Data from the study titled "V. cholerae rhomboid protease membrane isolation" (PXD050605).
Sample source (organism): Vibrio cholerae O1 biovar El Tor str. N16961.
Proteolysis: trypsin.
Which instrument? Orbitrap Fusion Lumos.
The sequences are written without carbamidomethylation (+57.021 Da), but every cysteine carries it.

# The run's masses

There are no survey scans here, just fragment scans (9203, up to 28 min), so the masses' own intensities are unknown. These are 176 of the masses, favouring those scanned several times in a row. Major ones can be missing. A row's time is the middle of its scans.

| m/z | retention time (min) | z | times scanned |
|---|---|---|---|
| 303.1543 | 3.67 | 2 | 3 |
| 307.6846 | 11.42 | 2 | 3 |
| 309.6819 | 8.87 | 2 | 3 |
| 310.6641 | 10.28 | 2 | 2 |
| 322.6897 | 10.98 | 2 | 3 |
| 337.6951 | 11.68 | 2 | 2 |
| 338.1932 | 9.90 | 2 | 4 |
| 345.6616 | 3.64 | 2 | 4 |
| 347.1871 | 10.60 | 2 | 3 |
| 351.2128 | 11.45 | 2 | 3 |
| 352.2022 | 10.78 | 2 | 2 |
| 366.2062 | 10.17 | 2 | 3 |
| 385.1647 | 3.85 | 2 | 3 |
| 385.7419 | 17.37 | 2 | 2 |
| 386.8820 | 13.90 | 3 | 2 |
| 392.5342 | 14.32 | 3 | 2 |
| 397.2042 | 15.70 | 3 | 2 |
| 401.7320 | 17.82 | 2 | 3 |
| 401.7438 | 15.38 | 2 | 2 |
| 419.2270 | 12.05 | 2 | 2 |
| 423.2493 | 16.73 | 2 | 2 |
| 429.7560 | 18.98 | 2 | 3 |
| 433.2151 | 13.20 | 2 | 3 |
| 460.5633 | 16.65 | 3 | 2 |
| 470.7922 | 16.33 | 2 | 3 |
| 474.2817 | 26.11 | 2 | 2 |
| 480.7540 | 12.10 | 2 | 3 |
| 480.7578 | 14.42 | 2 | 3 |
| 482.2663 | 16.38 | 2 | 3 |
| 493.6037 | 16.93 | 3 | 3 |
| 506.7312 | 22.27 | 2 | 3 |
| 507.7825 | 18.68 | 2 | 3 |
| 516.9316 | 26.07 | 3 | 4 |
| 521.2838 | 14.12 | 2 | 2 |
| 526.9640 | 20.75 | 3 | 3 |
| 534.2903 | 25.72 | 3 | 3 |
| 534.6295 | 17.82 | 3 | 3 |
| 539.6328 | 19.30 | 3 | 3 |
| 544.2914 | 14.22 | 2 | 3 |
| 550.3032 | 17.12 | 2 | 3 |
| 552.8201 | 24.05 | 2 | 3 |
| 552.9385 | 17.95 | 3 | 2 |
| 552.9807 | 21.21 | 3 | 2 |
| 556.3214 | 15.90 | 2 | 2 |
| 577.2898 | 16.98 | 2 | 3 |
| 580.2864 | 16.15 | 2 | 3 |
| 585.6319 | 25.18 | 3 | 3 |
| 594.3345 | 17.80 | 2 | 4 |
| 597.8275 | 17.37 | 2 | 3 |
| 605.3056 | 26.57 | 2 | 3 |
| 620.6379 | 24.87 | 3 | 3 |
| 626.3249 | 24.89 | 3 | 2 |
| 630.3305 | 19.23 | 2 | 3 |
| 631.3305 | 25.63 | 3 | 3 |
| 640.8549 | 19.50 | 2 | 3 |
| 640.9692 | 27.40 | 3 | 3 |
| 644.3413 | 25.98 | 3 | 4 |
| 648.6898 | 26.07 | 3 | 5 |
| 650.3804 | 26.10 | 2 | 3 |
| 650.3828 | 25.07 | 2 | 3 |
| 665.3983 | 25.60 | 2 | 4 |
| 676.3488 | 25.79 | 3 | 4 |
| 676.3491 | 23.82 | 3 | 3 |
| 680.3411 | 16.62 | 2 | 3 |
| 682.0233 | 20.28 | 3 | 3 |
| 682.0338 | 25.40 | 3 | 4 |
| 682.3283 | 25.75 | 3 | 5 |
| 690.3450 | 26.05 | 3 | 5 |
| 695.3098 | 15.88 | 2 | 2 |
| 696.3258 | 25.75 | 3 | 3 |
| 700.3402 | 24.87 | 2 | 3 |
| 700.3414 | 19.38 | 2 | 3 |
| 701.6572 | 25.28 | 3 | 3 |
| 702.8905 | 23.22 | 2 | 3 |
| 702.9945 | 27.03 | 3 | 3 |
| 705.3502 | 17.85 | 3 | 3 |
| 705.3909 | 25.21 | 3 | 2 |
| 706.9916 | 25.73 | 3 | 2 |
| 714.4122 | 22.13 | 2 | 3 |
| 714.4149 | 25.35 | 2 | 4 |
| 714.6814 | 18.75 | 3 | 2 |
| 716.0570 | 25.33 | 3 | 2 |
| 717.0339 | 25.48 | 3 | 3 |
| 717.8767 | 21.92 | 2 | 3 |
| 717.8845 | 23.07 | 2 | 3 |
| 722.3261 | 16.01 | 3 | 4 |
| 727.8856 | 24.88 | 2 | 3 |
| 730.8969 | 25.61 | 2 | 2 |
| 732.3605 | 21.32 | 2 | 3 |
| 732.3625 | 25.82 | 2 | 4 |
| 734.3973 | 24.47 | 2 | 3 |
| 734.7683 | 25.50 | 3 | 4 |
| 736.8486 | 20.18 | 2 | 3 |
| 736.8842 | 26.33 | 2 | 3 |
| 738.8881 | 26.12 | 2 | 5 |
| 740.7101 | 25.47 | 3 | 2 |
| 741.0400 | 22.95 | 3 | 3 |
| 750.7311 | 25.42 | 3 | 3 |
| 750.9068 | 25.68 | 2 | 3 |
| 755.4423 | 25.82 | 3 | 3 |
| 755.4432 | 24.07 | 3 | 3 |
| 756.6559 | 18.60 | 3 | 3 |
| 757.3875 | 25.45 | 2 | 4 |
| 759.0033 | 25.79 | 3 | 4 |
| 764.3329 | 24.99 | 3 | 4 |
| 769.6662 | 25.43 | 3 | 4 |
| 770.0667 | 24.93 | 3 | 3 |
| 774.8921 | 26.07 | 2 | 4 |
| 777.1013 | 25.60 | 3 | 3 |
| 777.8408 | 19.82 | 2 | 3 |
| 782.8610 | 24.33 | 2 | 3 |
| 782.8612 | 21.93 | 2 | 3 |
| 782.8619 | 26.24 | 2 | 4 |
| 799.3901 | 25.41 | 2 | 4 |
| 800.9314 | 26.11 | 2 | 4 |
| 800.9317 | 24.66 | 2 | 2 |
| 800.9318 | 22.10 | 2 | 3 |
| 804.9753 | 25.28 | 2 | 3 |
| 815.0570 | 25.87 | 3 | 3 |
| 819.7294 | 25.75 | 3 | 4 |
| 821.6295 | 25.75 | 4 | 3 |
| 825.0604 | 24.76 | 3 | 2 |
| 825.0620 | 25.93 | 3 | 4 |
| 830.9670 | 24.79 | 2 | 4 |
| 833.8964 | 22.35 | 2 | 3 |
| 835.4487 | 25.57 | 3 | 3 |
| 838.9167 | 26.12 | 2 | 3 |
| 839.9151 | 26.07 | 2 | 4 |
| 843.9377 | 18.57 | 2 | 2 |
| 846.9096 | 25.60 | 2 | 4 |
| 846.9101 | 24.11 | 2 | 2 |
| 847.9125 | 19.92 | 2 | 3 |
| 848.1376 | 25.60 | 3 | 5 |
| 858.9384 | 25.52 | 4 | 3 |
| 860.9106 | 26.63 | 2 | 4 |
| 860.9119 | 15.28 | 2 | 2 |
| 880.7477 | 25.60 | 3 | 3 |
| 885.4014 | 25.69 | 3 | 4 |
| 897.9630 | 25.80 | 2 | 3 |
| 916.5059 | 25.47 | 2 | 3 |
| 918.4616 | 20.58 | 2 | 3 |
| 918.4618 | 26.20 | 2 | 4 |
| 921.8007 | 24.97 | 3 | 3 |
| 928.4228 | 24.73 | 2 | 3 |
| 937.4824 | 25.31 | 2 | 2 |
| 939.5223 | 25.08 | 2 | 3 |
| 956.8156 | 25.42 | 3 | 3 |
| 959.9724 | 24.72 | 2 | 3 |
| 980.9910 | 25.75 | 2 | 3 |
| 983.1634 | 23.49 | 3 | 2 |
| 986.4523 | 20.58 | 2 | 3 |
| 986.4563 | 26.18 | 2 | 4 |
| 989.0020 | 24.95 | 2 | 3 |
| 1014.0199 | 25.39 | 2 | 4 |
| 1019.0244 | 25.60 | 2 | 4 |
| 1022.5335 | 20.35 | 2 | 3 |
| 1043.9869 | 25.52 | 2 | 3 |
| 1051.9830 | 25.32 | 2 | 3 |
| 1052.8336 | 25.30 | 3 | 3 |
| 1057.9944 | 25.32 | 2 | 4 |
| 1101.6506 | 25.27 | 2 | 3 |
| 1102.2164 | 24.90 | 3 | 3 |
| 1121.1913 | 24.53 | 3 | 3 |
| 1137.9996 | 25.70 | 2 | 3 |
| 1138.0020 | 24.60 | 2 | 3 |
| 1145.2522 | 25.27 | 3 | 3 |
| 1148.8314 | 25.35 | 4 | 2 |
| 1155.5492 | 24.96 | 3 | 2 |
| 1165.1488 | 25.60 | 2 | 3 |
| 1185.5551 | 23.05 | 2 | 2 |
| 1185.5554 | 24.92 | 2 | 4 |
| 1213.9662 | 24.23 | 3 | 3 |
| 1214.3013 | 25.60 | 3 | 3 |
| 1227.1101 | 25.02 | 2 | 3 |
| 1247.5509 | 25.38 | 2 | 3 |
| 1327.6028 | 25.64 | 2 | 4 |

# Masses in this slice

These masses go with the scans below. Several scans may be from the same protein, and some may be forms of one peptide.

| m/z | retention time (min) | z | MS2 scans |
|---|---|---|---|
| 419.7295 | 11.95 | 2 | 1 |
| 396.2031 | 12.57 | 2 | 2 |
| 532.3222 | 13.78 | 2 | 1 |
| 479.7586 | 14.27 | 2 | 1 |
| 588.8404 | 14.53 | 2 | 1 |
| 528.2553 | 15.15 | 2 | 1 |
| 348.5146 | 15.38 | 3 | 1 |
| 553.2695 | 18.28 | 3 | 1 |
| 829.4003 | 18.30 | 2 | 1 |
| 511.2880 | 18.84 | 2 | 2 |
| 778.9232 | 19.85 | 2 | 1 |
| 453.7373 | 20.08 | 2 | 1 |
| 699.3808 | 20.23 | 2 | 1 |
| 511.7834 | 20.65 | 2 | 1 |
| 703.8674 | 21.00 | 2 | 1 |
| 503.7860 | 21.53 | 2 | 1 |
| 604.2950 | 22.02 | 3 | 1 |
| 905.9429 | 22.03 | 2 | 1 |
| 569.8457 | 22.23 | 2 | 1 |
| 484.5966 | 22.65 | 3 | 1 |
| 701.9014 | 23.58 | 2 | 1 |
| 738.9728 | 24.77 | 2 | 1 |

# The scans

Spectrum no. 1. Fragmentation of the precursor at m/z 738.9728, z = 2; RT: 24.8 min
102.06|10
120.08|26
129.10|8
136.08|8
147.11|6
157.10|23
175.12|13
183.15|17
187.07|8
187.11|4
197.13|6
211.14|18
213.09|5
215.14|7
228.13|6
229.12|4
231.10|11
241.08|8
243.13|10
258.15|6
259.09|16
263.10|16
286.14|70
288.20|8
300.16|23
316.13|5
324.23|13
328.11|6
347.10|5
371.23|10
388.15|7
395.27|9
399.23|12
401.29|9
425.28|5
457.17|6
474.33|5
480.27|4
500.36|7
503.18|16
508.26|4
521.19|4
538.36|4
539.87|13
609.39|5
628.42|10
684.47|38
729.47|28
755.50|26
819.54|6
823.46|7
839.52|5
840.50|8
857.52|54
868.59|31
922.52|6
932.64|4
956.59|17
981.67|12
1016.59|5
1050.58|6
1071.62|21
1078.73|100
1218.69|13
Sequence: VGELPLLAPITLLK - 99%
From: DUF1722 domain-containing protein (VC_A0055, Q9KNB0)
Matched peaks: 102.06 (immonium E); 129.10 (a2); 147.11 (y1); 157.10 (b2); 258.15 (a3); 286.14 (b3); 300.16 (internal-GEL); 324.23 (internal-LPL); 371.23 (a4); 395.27 (internal-PLLA); 399.23 (b4); 425.28 (internal-PITL); 474.33 (y4); 538.36 (internal-PITLL); 539.87 (y10++); 684.47 (y6); 755.50 (y7); 868.59 (y8); 981.67 (y9); 1078.73 (y10)
Probable second peptide in the scan: EEFDVQTQVLLR (2+, m/z 738.89): 175.12 (y1); 259.09 (b2); 288.20 (y2); 401.29 (y3); 500.36 (y4); 521.19 (b4); 628.42 (y5); 729.47 (y6); 857.52 (y7); 956.59 (y8); 1071.62 (y9); 1218.69 (y10)

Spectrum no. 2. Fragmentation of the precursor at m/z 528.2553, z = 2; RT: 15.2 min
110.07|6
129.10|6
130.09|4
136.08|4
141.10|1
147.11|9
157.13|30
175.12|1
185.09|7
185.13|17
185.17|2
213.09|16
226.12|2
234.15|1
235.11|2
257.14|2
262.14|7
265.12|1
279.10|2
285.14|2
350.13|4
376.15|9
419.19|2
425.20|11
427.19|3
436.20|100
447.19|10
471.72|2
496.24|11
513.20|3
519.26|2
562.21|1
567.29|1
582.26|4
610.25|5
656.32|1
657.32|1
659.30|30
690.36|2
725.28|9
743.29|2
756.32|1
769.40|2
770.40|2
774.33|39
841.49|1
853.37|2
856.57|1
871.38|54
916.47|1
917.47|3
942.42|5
Sequence: LAPDYAYDK - 99%
From: Outer membrane protein assembly factor BamB (bamB, Q9KTW8)
Matched peaks: 129.10 (y1-H2O); 130.09 (y1-NH3); 136.08 (immonium Y); 147.11 (y1); 157.13 (a2); 185.09 (internal-PD-CO); 185.13 (b2); 213.09 (internal-PD); 235.11 (internal-YA); 262.14 (y2); 279.10 (internal-DY); 350.13 (internal-DYA); 376.15 (internal-PDY); 425.20 (y3); 427.19 (y7-H2O++); 436.20 (y7++); 447.19 (internal-APDY); 471.72 (y8++); 496.24 (y4); 513.20 (internal-DYAY); 519.26 (p-H2O++); 610.25 (internal-PDYAY); 659.30 (y5); 725.28 (internal-PDYAYD); 756.32 (y6-H2O); 774.33 (y6); 853.37 (y7-H2O); 871.38 (y7); 942.42 (y8)

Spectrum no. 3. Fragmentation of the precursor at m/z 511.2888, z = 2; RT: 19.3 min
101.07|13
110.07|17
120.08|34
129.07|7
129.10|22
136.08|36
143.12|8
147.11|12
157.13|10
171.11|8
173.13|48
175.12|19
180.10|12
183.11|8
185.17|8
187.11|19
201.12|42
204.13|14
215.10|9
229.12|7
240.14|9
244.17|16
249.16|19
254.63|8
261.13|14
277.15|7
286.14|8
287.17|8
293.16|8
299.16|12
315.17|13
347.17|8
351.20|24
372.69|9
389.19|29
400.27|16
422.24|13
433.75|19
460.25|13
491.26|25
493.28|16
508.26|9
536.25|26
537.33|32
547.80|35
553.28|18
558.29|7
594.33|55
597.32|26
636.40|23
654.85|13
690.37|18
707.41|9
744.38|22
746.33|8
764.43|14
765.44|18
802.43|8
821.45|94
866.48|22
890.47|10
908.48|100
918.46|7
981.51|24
Sequence: LSGGITAAFGK - 99%
From: Outer membrane protein assembly factor BamB (bamB, Q9KTW8)
Matched peaks: 120.08 (immonium F); 129.10 (y1-H2O); 143.12 (internal-GI-CO); 147.11 (y1); 171.11 (internal-GI); 173.13 (a2); 183.11 (b2-H2O); 187.11 (y2-NH3); 201.12 (b2); 204.13 (y2); 240.14 (b3-H2O); 287.17 (a4); 315.17 (b4); 351.20 (y3); 422.24 (y4); 493.28 (y5); 594.33 (y6); 707.41 (y7); 764.43 (y8); 821.45 (y9); 890.47 (y10-H2O); 908.48 (y10)

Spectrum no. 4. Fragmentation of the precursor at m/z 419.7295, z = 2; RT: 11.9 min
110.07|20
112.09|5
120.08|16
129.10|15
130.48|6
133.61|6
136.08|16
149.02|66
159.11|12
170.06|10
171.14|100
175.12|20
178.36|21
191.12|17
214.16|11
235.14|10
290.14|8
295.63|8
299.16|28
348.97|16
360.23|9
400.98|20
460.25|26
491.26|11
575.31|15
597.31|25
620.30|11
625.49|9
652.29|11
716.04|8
Sequence: QLHGIDR - 98%
From: Single-stranded-DNA-specific exonuclease RecJ (VC_2417, Q9KPF1)
Matched peaks: 110.07 (immonium H); 112.09 (immonium R-NH3); 175.12 (y1); 214.16 (a2); 290.14 (y2); 299.16 (y5++); 460.25 (y4); 597.31 (y5)

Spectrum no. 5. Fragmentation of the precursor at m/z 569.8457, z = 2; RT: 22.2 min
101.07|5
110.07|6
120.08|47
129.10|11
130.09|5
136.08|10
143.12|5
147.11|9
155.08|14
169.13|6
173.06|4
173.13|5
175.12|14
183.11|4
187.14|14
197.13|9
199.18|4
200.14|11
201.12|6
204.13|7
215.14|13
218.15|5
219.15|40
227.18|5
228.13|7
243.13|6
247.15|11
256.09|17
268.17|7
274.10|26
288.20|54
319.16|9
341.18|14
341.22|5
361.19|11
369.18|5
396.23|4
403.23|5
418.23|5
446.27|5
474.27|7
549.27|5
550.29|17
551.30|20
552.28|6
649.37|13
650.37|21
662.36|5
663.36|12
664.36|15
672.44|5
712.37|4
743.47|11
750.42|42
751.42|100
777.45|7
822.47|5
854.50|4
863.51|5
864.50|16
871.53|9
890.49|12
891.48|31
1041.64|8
Sequence: PGIQALIEVAK - 90%
From: Single-stranded-DNA-specific exonuclease RecJ (VC_2417, Q9KPF1)
Matched peaks: 101.07 (immonium Q); 129.10 (y1-H2O); 130.09 (y1-NH3); 147.11 (y1); 155.08 (b2); 200.14 (y2-H2O); 201.12 (y2-NH3); 218.15 (y2); 268.17 (b3); 396.23 (b4); 446.27 (y4); 672.44 (y6); 743.47 (y7); 822.47 (b8); 854.50 (y8-NH3); 871.53 (y8); 1041.64 (y10)

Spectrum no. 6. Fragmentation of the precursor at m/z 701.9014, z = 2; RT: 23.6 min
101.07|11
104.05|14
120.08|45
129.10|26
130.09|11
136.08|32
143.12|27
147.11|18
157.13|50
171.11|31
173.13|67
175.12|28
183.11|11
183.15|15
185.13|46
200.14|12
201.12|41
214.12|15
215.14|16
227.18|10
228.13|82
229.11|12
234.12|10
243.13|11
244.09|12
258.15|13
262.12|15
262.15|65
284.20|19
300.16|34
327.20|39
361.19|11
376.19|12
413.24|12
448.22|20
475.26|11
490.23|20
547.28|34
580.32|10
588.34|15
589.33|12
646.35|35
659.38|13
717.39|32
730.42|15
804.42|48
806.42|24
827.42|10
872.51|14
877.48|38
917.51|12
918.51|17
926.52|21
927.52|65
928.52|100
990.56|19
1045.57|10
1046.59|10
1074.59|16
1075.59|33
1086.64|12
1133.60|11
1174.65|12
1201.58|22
Sequence: AVELLFAAIAEQK - 99%
From: Single-stranded-DNA-specific exonuclease RecJ (VC_2417, Q9KPF1)
Matched peaks: 101.07 (immonium Q); 120.08 (immonium F); 129.10 (y1-H2O); 130.09 (y1-NH3); 143.12 (a2); 147.11 (y1); 171.11 (b2); 258.15 (y2-NH3); 300.16 (b3); 413.24 (b4); 475.26 (y4); 588.34 (y5); 659.38 (y6); 730.42 (y7); 877.48 (y8); 990.56 (y9); 1086.64 (y10-NH3)
Probable second peptide in the scan: AIVAEVNEAASGALSAVVADSR (3+, m/z 700.70): 175.12 (y1); 185.13 (b2); 262.15 (y2); 284.20 (b3); 448.22 (y4); 646.35 (y6); 717.39 (y7); 804.42 (y8); 917.51 (y9); 1045.57 (y11)

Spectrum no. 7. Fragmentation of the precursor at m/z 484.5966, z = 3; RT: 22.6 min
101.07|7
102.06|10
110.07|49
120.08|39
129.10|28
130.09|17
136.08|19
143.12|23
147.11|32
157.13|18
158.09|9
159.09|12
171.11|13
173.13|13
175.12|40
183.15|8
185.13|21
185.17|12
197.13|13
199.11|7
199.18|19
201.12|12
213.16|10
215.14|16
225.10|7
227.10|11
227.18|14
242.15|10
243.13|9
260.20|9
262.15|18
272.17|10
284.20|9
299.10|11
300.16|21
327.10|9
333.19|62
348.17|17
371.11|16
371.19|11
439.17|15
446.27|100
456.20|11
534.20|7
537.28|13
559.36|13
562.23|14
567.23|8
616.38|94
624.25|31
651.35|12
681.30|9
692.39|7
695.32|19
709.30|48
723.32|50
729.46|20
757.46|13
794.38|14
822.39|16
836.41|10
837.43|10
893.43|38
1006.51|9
Sequence: DWHQGVIGILASR - 99%
From: Single-stranded-DNA-specific exonuclease RecJ (VC_2417, Q9KPF1)
Matched peaks: 101.07 (immonium Q); 110.07 (immonium H); 143.12 (internal-IG-CO); 157.13 (internal-LA-CO); 158.09 (y1-NH3); 159.09 (immonium W); 171.11 (internal-IG); 175.12 (y1); 185.13 (internal-LA); 185.17 (internal-VI-CO); 199.18 (internal-IL-CO); 213.16 (internal-VI); 227.18 (internal-IL); 262.15 (y2); 284.20 (internal-IGI); 333.19 (y3); 446.27 (y4); 559.36 (y5); 567.23 (b4); 616.38 (y6); 624.25 (b5); 695.32 (a6); 723.32 (b6); 729.46 (y7); 836.41 (b7); 893.43 (b8); 1006.51 (b9)

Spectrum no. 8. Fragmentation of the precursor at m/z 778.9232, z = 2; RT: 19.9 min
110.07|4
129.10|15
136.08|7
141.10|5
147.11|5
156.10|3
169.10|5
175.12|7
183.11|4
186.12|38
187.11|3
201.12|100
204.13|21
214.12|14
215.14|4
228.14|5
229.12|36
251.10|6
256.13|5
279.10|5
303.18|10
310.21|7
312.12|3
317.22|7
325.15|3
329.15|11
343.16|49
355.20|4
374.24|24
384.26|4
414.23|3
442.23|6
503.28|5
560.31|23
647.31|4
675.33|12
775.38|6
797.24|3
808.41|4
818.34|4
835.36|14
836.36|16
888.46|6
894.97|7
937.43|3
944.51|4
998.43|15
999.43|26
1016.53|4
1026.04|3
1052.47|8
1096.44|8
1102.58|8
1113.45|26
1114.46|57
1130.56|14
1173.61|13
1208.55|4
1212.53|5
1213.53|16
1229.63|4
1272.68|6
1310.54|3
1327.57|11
Sequence: LTLVNQLQQTDQR - 90%
From: Polar flagellar FlgN (VC_2205, Q9KQ02)
Matched peaks: 175.12 (y1); 215.14 (b2); 303.18 (y2); 310.21 (b3-H2O); 647.31 (y5); 775.38 (y6); 888.46 (y7); 1016.53 (y8); 1130.56 (y9); 1229.63 (y10)
Probable second peptide in the scan: DINVDYCDGEGLGK (2+, m/z 777.84): 147.11 (y1); 204.13 (y2); 229.12 (b2); 317.22 (y3); 343.16 (b3); 374.24 (y4); 442.23 (b4); 503.28 (y5); 560.31 (y6); 675.33 (y7); 998.43 (y9); 1113.45 (y10); 1212.53 (y11)

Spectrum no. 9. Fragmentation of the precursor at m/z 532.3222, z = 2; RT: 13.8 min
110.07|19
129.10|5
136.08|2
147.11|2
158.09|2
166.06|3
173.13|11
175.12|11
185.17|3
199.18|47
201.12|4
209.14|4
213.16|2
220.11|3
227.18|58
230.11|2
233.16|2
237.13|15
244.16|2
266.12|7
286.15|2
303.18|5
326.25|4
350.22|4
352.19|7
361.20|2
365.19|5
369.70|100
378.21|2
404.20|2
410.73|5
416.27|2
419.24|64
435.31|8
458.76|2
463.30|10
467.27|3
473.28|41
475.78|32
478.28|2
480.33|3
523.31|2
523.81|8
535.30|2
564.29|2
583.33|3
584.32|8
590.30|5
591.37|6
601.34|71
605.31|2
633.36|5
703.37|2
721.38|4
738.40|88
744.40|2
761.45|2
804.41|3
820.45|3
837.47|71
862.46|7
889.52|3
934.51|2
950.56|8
Sequence: ILVHQGLQR - 99%
From: Single-stranded-DNA-specific exonuclease RecJ (VC_2417, Q9KPF1)
Matched peaks: 110.07 (immonium H); 158.09 (y1-NH3); 175.12 (y1); 185.17 (internal-LV-CO); 199.18 (a2); 209.14 (internal-VH-CO); 213.16 (internal-LV); 227.18 (b2); 237.13 (internal-VH); 266.12 (internal-HQ); 286.15 (y2-NH3); 303.18 (y2); 326.25 (b3); 350.22 (internal-LVH); 365.19 (internal-VHQ); 369.70 (y6++); 410.73 (y7-NH3++); 416.27 (y3); 419.24 (y7++); 435.31 (a4); 463.30 (b4); 467.27 (y8-NH3++); 473.28 (y4); 475.78 (y8++); 478.28 (internal-LVHQ); 523.31 (p-H2O++); 523.81 (p-NH3++); 584.32 (y5-NH3); 601.34 (y5); 721.38 (y6-NH3); 738.40 (y6); 820.45 (y7-NH3); 837.47 (y7); 889.52 (b8); 950.56 (y8)

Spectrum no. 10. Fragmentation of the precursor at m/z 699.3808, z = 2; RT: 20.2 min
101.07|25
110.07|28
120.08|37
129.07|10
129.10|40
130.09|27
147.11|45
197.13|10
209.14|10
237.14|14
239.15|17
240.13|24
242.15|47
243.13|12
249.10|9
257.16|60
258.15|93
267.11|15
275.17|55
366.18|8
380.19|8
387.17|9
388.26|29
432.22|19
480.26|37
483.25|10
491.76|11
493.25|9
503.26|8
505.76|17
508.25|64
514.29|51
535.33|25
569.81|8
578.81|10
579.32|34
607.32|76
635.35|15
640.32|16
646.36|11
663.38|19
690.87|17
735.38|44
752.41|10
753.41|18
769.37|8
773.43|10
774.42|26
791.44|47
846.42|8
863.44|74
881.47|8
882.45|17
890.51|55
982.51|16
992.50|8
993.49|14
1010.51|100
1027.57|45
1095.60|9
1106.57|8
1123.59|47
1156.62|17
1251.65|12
Sequence: GALEHVQQFIQK - 99%
From: Bifunctional protein HldE (hldE, A5F5J2)
Matched peaks: 101.07 (a2); 110.07 (immonium H); 120.08 (immonium F); 129.07 (b2); 129.10 (y1-H2O); 130.09 (y1-NH3); 147.11 (y1); 209.14 (internal-HV-CO); 237.14 (internal-HV); 242.15 (b3); 243.13 (internal-LE); 249.10 (internal-EH-H2O); 257.16 (y2-H2O); 258.15 (y2-NH3); 267.11 (internal-EH); 275.17 (y2); 366.18 (internal-EHV); 380.19 (internal-LEH); 388.26 (y3); 432.22 (b8++); 480.26 (a5); 493.25 (internal-HVQQ); 503.26 (internal-VQQF); 505.76 (b9++); 508.25 (b5); 514.29 (y8++); 535.33 (y4); 569.81 (y9-H2O++); 578.81 (y9++); 579.32 (a6); 607.32 (b6); 635.35 (y10++); 646.36 (y5-NH3); 663.38 (y5); 690.87 (p-NH3++); 735.38 (b7); 774.42 (y6-NH3); 791.44 (y6); 846.42 (b8-NH3); 863.44 (b8); 890.51 (y7); 982.51 (a9); 992.50 (b9-H2O); 993.49 (b9-NH3); 1010.51 (b9); 1027.57 (y8); 1095.60 (a10); 1106.57 (b10-NH3); 1123.59 (b10); 1156.62 (y9); 1251.65 (b11)

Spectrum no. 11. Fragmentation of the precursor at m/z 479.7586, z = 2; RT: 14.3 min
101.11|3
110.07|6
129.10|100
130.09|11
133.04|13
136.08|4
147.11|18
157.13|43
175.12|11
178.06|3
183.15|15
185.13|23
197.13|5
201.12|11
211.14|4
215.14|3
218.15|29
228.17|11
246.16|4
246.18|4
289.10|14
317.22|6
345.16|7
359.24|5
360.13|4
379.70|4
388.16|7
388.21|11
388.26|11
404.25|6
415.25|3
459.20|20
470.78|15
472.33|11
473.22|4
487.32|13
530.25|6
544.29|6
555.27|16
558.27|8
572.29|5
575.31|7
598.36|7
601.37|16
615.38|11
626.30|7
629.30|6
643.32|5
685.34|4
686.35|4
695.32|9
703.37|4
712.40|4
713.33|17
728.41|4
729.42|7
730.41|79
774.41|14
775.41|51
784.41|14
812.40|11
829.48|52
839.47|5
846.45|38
Sequence: RWPDASVK - 90%
From: Single-stranded-DNA-specific exonuclease RecJ (VC_2417, Q9KPF1)
Matched peaks: 101.11 (immonium K); 129.10 (y1-H2O); 130.09 (y1-NH3); 147.11 (y1); 246.18 (y2); 404.25 (y4); 555.27 (b4); 626.30 (b5); 685.34 (a6); 695.32 (b6-H2O); 713.33 (b6); 784.41 (a7); 812.40 (b7)
Probable second peptide in the scan: KVEELIAR (2+, m/z 479.29): 175.12 (y1); 228.17 (b2); 246.16 (y2); 359.24 (y3); 472.33 (y4); 601.37 (y5); 730.41 (y6); 829.48 (y7)

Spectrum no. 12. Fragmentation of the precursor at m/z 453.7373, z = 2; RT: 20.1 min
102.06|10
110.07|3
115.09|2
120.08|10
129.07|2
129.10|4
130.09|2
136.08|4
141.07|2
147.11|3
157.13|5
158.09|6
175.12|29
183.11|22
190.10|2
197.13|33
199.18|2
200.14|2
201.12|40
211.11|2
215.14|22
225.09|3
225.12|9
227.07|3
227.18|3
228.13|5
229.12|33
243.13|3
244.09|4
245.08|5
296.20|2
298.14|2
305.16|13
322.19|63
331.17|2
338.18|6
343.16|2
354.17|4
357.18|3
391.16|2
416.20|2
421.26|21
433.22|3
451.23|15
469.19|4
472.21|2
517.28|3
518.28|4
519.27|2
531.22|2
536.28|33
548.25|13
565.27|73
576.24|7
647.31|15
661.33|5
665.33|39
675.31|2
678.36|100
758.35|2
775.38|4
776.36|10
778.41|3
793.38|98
Sequence: LDINEFR - 99%
From: Single-stranded-DNA-specific exonuclease RecJ (VC_2417, Q9KPF1)
Matched peaks: 102.06 (immonium E); 120.08 (immonium F); 158.09 (y1-NH3); 175.12 (y1); 200.14 (internal-IN-CO); 201.12 (a2); 211.11 (b2-H2O); 228.13 (internal-IN); 229.12 (b2); 244.09 (internal-NE); 305.16 (y2-NH3); 322.19 (y2); 331.17 (y5-NH3++); 343.16 (internal-DIN); 357.18 (internal-INE); 433.22 (y3-H2O); 451.23 (y3); 472.21 (internal-DINE); 548.25 (y4-NH3); 565.27 (y4); 661.33 (y5-NH3); 678.36 (y5); 775.38 (y6-H2O); 776.36 (y6-NH3); 793.38 (y6)
Probable second peptide in the scan: ELEDVFR (2+, m/z 454.23): 243.13 (b2); 421.26 (y3); 536.28 (y4); 665.33 (y5); 778.41 (y6)

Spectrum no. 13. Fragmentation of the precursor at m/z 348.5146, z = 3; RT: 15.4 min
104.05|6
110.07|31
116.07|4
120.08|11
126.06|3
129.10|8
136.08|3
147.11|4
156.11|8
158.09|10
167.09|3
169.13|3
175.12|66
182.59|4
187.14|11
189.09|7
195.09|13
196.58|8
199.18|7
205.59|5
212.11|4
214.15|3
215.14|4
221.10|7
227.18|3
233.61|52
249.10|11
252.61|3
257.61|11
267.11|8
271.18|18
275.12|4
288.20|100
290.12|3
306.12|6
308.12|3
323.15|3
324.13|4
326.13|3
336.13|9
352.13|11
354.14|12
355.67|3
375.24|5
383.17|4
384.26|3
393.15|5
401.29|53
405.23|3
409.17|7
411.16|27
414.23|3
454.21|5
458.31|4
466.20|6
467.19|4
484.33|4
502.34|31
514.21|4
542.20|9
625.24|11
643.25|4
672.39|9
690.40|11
Sequence: SEHGMTLLR - 99%
From: Bifunctional protein HldE (hldE, A5F5J2)
Matched peaks: 104.05 (immonium M); 110.07 (immonium H); 158.09 (y1-NH3); 167.09 (internal-HG-CO); 175.12 (y1); 187.14 (internal-TL-CO); 189.09 (a2); 195.09 (internal-HG); 199.18 (internal-LL-CO); 215.14 (internal-TL); 227.18 (internal-LL); 249.10 (internal-EH-H2O); 267.11 (internal-EH); 271.18 (y2-NH3); 288.20 (y2); 290.12 (internal-GMT); 306.12 (internal-EHG-H2O); 324.13 (internal-EHG); 326.13 (internal-HGM); 336.13 (b3-H2O); 354.14 (b3); 383.17 (a4); 384.26 (y3-NH3); 393.15 (b4-H2O); 401.29 (y3); 405.23 (y7-H2O++); 411.16 (b4); 414.23 (y7++); 484.33 (y4-H2O); 502.34 (y4); 514.21 (a5); 542.20 (b5); 625.24 (b6-H2O); 643.25 (b6); 672.39 (y6-H2O); 690.40 (y6)

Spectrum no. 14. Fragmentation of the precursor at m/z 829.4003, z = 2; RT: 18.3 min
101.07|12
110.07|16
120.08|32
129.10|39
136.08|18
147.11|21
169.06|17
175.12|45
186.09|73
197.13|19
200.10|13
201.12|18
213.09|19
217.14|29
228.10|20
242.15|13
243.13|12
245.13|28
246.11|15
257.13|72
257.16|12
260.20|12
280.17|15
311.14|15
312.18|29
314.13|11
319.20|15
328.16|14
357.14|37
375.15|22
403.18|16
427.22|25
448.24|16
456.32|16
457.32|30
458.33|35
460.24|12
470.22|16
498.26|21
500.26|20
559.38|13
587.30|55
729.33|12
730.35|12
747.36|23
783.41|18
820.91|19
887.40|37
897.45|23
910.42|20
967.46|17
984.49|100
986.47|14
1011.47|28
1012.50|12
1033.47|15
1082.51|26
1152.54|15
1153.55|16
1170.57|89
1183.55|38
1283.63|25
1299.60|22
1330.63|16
Sequence: SGTELWSNTQLEHR - 99%
From: Outer membrane protein assembly factor BamB (bamB, Q9KTW8)
Matched peaks: 101.07 (immonium Q); 110.07 (immonium H); 175.12 (y1); 228.10 (b3-H2O); 246.11 (b3); 312.18 (y2); 357.14 (b4-H2O); 375.15 (b4); 470.22 (b5-H2O); 783.41 (y6); 897.45 (y7); 967.46 (y8-NH3); 984.49 (y8); 1152.54 (y9-H2O); 1153.55 (y9-NH3); 1170.57 (y9)
Probable second peptide in the scan: MLLPDTVGTGGDSHTR (2+, m/z 828.90): 245.13 (b2); 500.26 (y4); 729.33 (y7); 887.40 (y9); 986.47 (y10); 1299.60 (y13)

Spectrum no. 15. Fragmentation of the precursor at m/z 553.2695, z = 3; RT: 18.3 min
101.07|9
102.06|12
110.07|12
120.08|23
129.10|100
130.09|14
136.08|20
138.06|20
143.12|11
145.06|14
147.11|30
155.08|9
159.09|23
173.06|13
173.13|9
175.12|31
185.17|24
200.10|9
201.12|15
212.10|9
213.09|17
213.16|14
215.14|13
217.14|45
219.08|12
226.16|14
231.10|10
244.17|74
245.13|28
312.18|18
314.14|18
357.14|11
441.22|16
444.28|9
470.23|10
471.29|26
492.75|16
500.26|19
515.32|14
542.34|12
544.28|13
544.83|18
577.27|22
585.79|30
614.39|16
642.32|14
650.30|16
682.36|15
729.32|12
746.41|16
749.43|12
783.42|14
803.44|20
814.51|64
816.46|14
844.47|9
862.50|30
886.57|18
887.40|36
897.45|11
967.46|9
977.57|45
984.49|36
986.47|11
Same neutral mass as scan 14, in a different charge state and at about the same time. The peaks in common include that scan's y1, y2, y6, y7 and y8.
Sequence: SGTELWSNTQLEHR - 99%
From: Outer membrane protein assembly factor BamB (bamB, Q9KTW8)
Matched peaks: 101.07 (immonium Q); 102.06 (immonium E); 110.07 (immonium H); 145.06 (b2); 159.09 (immonium W); 175.12 (y1); 312.18 (y2); 357.14 (b4-H2O); 441.22 (y3); 470.23 (b5-H2O); 492.75 (y8++); 577.27 (y9-NH3++); 585.79 (y9++); 642.32 (y10++); 682.36 (y5); 783.42 (y6); 897.45 (y7); 967.46 (y8-NH3); 984.49 (y8)

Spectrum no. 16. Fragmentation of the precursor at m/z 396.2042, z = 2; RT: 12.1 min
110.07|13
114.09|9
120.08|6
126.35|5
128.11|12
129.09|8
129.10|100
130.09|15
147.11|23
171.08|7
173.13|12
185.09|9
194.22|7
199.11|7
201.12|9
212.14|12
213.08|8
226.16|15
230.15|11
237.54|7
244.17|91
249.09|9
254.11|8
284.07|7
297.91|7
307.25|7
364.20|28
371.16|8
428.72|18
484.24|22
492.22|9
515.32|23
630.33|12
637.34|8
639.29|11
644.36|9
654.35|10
Sequence: M(+15.99)ESALPK - 75%
From: Bifunctional protein HldE (hldE, A5F5J2), if the peptide is right
Matched peaks: 129.10 (y1-H2O); 130.09 (y1-NH3); 147.11 (y1); 226.16 (y2-H2O); 244.17 (y2); 249.09 (a2); 364.20 (p-CH4SO++); 371.16 (b4-CH4SO); 484.24 (b5-CH4SO); 515.32 (y5); 644.36 (y6)

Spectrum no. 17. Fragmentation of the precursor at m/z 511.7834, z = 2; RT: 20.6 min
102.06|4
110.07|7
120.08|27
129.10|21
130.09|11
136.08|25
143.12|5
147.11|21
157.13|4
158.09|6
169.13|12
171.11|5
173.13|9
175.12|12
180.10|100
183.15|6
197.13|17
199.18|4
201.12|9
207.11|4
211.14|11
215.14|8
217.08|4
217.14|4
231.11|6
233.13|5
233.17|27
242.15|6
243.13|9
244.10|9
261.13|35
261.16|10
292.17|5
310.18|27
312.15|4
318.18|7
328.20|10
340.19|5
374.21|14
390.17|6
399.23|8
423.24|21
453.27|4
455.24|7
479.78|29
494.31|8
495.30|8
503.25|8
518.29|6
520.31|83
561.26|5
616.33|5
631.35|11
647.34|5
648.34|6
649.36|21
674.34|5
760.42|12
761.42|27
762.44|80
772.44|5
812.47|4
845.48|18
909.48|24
Sequence: LM(+15.99)LEPLYK - 99%
From: Single-stranded-DNA-specific exonuclease RecJ (VC_2417, Q9KPF1)
Matched peaks: 102.06 (immonium E); 129.10 (y1-H2O); 130.09 (y1-NH3); 136.08 (immonium Y); 147.11 (y1); 183.15 (internal-PL-CO); 197.13 (b2-CH4SO); 211.14 (internal-PL); 215.14 (internal-LE-CO); 233.13 (a2); 243.13 (internal-LE); 261.13 (b2); 292.17 (y2-H2O); 310.18 (y2); 340.19 (internal-LEP); 374.21 (b3); 390.17 (internal-M(+15.99)LE); 423.24 (y7-CH4SO++); 453.27 (internal-LEPL); 455.24 (y7++); 479.78 (p-CH4SO++); 503.25 (b4); 520.31 (y4); 631.35 (y5-H2O); 649.36 (y5); 762.44 (y6); 845.48 (y7-CH4SO); 909.48 (y7)
Probable second peptide in the scan: FILESIGNK (2+, m/z 510.79): 261.16 (b2); 318.18 (y3); 518.29 (y5); 647.34 (y6); 760.42 (b7)

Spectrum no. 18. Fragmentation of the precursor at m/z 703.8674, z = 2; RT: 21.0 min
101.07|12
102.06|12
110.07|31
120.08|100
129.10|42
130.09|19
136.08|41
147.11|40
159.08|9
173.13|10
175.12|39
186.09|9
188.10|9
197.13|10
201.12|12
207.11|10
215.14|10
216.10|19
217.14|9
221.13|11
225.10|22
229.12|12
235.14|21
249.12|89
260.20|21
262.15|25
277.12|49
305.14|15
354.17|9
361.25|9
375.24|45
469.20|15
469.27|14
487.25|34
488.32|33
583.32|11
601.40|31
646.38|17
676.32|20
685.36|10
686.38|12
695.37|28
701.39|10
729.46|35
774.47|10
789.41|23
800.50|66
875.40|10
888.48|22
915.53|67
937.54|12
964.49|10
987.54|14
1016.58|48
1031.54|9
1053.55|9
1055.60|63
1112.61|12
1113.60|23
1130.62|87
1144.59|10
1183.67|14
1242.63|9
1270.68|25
Sequence: FENTDAQLILSR - 99%
From: Bifunctional protein HldE (hldE, A5F5J2)
Matched peaks: 101.07 (immonium Q); 102.06 (immonium E); 120.08 (immonium F); 173.13 (internal-LS-CO); 175.12 (y1); 188.10 (internal-NT-CO); 201.12 (internal-LS); 216.10 (internal-NT); 249.12 (a2); 262.15 (y2); 277.12 (b2); 375.24 (y3); 488.32 (y4); 601.40 (y5); 729.46 (y6); 800.50 (y7); 915.53 (y8); 1016.58 (y9); 1112.61 (y10-H2O); 1113.60 (y10-NH3); 1130.62 (y10); 1242.63 (y11-NH3)

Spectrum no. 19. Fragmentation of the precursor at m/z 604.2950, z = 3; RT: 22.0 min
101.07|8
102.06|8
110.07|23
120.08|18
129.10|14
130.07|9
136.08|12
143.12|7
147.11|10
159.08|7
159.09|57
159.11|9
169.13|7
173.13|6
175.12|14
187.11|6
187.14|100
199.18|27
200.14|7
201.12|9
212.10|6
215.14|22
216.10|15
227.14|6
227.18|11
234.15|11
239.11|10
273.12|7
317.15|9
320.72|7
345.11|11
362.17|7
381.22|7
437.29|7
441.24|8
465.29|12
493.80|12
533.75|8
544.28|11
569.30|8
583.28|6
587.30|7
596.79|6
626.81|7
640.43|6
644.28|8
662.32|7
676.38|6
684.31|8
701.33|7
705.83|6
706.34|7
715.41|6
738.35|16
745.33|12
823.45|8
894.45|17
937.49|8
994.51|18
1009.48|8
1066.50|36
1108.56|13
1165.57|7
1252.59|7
Sequence: TLWSASVGDGVGHYFSK - 99%
From: Outer membrane protein assembly factor BamB (bamB, Q9KTW8)
Matched peaks: 110.07 (immonium H); 120.08 (immonium F); 129.10 (y1-H2O); 136.08 (immonium Y); 147.11 (y1); 159.08 (internal-SA); 159.09 (immonium W); 159.11 (internal-SV-CO); 187.11 (internal-SV); 187.14 (a2); 215.14 (b2); 234.15 (y2); 381.22 (y3); 533.75 (y10++); 544.28 (y4); 583.28 (y11++); 626.81 (y12++); 662.32 (y13++); 705.83 (y14++); 706.34 (y14++ 13C); 738.35 (y6); 894.45 (y8); 1009.48 (y9); 1066.50 (y10); 1165.57 (y11); 1252.59 (y12)

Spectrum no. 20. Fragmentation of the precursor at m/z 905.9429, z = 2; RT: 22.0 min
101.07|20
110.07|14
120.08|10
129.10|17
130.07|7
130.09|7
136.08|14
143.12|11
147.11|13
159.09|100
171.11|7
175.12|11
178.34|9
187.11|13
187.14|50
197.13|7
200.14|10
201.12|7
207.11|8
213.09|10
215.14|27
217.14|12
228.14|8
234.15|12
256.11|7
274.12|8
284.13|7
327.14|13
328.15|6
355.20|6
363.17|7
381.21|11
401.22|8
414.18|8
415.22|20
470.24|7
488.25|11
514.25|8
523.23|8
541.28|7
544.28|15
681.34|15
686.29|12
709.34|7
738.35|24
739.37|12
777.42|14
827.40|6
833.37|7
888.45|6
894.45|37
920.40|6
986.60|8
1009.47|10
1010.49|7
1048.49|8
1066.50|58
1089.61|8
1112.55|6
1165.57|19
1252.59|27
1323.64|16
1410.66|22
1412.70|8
Same neutral mass as scan 19, in a different charge state and at about the same time. Shared peaks include scan 19's y3, y4, y6, y8, y9, y10, y11 and y12.
Sequence: TLWSASVGDGVGHYFSK - 99%
From: Outer membrane protein assembly factor BamB (bamB, Q9KTW8)
Matched peaks: 110.07 (immonium H); 120.08 (immonium F); 129.10 (y1-H2O); 130.09 (y1-NH3); 136.08 (immonium Y); 147.11 (y1); 159.09 (immonium W); 187.11 (internal-SV); 187.14 (a2); 197.13 (b2-H2O); 215.14 (b2); 234.15 (y2); 256.11 (internal-WS-H2O); 274.12 (internal-WS); 381.21 (y3); 401.22 (b3); 470.24 (b4-H2O); 488.25 (b4); 541.28 (b5-H2O); 544.28 (y4); 681.34 (y5); 738.35 (y6); 894.45 (y8); 1009.47 (y9); 1048.49 (y10-H2O); 1066.50 (y10); 1112.55 (b12-H2O); 1165.57 (y11); 1252.59 (y12); 1323.64 (y13); 1410.66 (y14)

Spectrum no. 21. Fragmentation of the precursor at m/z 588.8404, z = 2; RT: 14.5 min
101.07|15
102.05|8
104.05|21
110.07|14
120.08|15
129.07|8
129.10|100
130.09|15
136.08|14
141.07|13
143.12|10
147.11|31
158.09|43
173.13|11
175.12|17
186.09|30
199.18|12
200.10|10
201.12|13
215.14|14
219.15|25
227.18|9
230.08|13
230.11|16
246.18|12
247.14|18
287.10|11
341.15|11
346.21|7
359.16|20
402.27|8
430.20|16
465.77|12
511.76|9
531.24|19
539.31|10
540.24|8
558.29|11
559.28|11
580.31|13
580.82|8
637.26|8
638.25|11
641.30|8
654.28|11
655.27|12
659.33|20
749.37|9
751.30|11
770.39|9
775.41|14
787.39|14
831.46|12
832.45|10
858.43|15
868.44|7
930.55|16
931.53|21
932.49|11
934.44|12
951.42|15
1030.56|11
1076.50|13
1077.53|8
Sequence: VFVASRDGVVK - 99%
From: Outer membrane protein assembly factor BamB (bamB, Q9KTW8)
Matched peaks: 120.08 (immonium F); 129.10 (y1-H2O); 130.09 (y1-NH3); 147.11 (y1); 219.15 (a2); 246.18 (y2); 247.14 (b2); 346.21 (b3); 402.27 (y4); 465.77 (y9++); 539.31 (y10++); 775.41 (b7); 831.46 (y8); 832.45 (b8); 930.55 (y9); 1030.56 (b10)

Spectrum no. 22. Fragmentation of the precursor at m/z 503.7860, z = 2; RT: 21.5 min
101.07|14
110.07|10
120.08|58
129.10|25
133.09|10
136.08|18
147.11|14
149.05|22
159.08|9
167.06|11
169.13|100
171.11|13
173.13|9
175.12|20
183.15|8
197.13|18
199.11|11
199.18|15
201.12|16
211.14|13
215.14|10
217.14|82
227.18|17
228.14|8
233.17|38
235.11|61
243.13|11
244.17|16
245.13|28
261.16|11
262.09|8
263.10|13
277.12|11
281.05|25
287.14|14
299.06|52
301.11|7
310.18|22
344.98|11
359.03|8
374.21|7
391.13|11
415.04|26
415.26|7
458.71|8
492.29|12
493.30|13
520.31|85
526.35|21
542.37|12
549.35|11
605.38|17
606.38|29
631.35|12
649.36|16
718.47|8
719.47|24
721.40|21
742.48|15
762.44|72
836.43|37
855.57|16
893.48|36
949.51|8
Relative to scan 17, this peptide measures about 15.99 Da lighter. The peaks in common include that scan's y1, y2, y4, y5 and y6. Shifted by that mass: scan 17's b2 to 245.13, y7 to 893.48.
Sequence: LMLEPLYK - 99%
From: Single-stranded-DNA-specific exonuclease RecJ (VC_2417, Q9KPF1)
Matched peaks: 129.10 (y1-H2O); 136.08 (immonium Y); 147.11 (y1); 217.14 (a2); 245.13 (b2); 310.18 (y2); 374.21 (internal-PLY); 520.31 (y4); 631.35 (y5-H2O); 649.36 (y5); 762.44 (y6); 893.48 (y7)

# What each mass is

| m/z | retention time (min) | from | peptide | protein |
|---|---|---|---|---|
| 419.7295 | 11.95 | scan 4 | QLHGIDR | Single-stranded-DNA-specific exonuclease RecJ (Q9KPF1) |
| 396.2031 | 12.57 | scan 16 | M(+15.99)ESALPK (uncertain) | hldE, if the peptide is right |
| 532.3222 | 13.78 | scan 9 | ILVHQGLQR | Single-stranded-DNA-specific exonuclease RecJ (Q9KPF1) |
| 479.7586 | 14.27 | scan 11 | RWPDASVK | Single-stranded-DNA-specific exonuclease RecJ (Q9KPF1) |
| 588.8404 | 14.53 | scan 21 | VFVASRDGVVK | bamB |
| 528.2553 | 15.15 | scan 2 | LAPDYAYDK | bamB |
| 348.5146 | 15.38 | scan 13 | SEHGMTLLR | hldE |
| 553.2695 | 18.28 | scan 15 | SGTELWSNTQLEHR | bamB |
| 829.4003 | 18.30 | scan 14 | SGTELWSNTQLEHR | bamB |
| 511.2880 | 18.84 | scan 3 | LSGGITAAFGK | bamB |
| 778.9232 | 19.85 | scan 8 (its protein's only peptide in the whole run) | LTLVNQLQQTDQR | Polar flagellar FlgN (Q9KQ02) (rests on one peptide) |
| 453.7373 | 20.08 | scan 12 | LDINEFR | Single-stranded-DNA-specific exonuclease RecJ (Q9KPF1) |
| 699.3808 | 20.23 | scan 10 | GALEHVQQFIQK | hldE |
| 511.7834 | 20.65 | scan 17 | LM(+15.99)LEPLYK | Single-stranded-DNA-specific exonuclease RecJ (Q9KPF1) |
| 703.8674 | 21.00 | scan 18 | FENTDAQLILSR | hldE |
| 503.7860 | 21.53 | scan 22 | LMLEPLYK | Single-stranded-DNA-specific exonuclease RecJ (Q9KPF1) |
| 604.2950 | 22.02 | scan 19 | TLWSASVGDGVGHYFSK | bamB |
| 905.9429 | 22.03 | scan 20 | TLWSASVGDGVGHYFSK | bamB |
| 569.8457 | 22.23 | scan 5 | PGIQALIEVAK | Single-stranded-DNA-specific exonuclease RecJ (Q9KPF1) |
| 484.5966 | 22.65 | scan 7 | DWHQGVIGILASR | Single-stranded-DNA-specific exonuclease RecJ (Q9KPF1) |
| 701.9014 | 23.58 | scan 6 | AVELLFAAIAEQK | Single-stranded-DNA-specific exonuclease RecJ (Q9KPF1) |
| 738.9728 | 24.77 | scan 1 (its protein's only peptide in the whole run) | VGELPLLAPITLLK | DUF1722 domain-containing protein (Q9KNB0) (rests on one peptide) |

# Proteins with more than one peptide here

- Scans 2, 3, 14, 15, 19, 20 and 21: 5 peptides of Outer membrane protein assembly factor BamB (bamB, Q9KTW8). These scans cover residues 44-80, 103-113 and 304-317 of its 386 residues.
- Scans 4, 5, 6, 7, 9, 11, 12, 17 and 22: 8 peptides of Single-stranded-DNA-specific exonuclease RecJ (VC_2417, Q9KPF1). These scans cover residues 55-74, 248-256, 264-274, 367-379, 522-529, 548-555 and 563-569 of its 584 residues.
- Scans 10, 13 and 18: 3 peptides of Bifunctional protein HldE (hldE, A5F5J2). These scans cover residues 125-136, 155-166 and 233-241 of its 476 residues. Scan 16 may belong here too.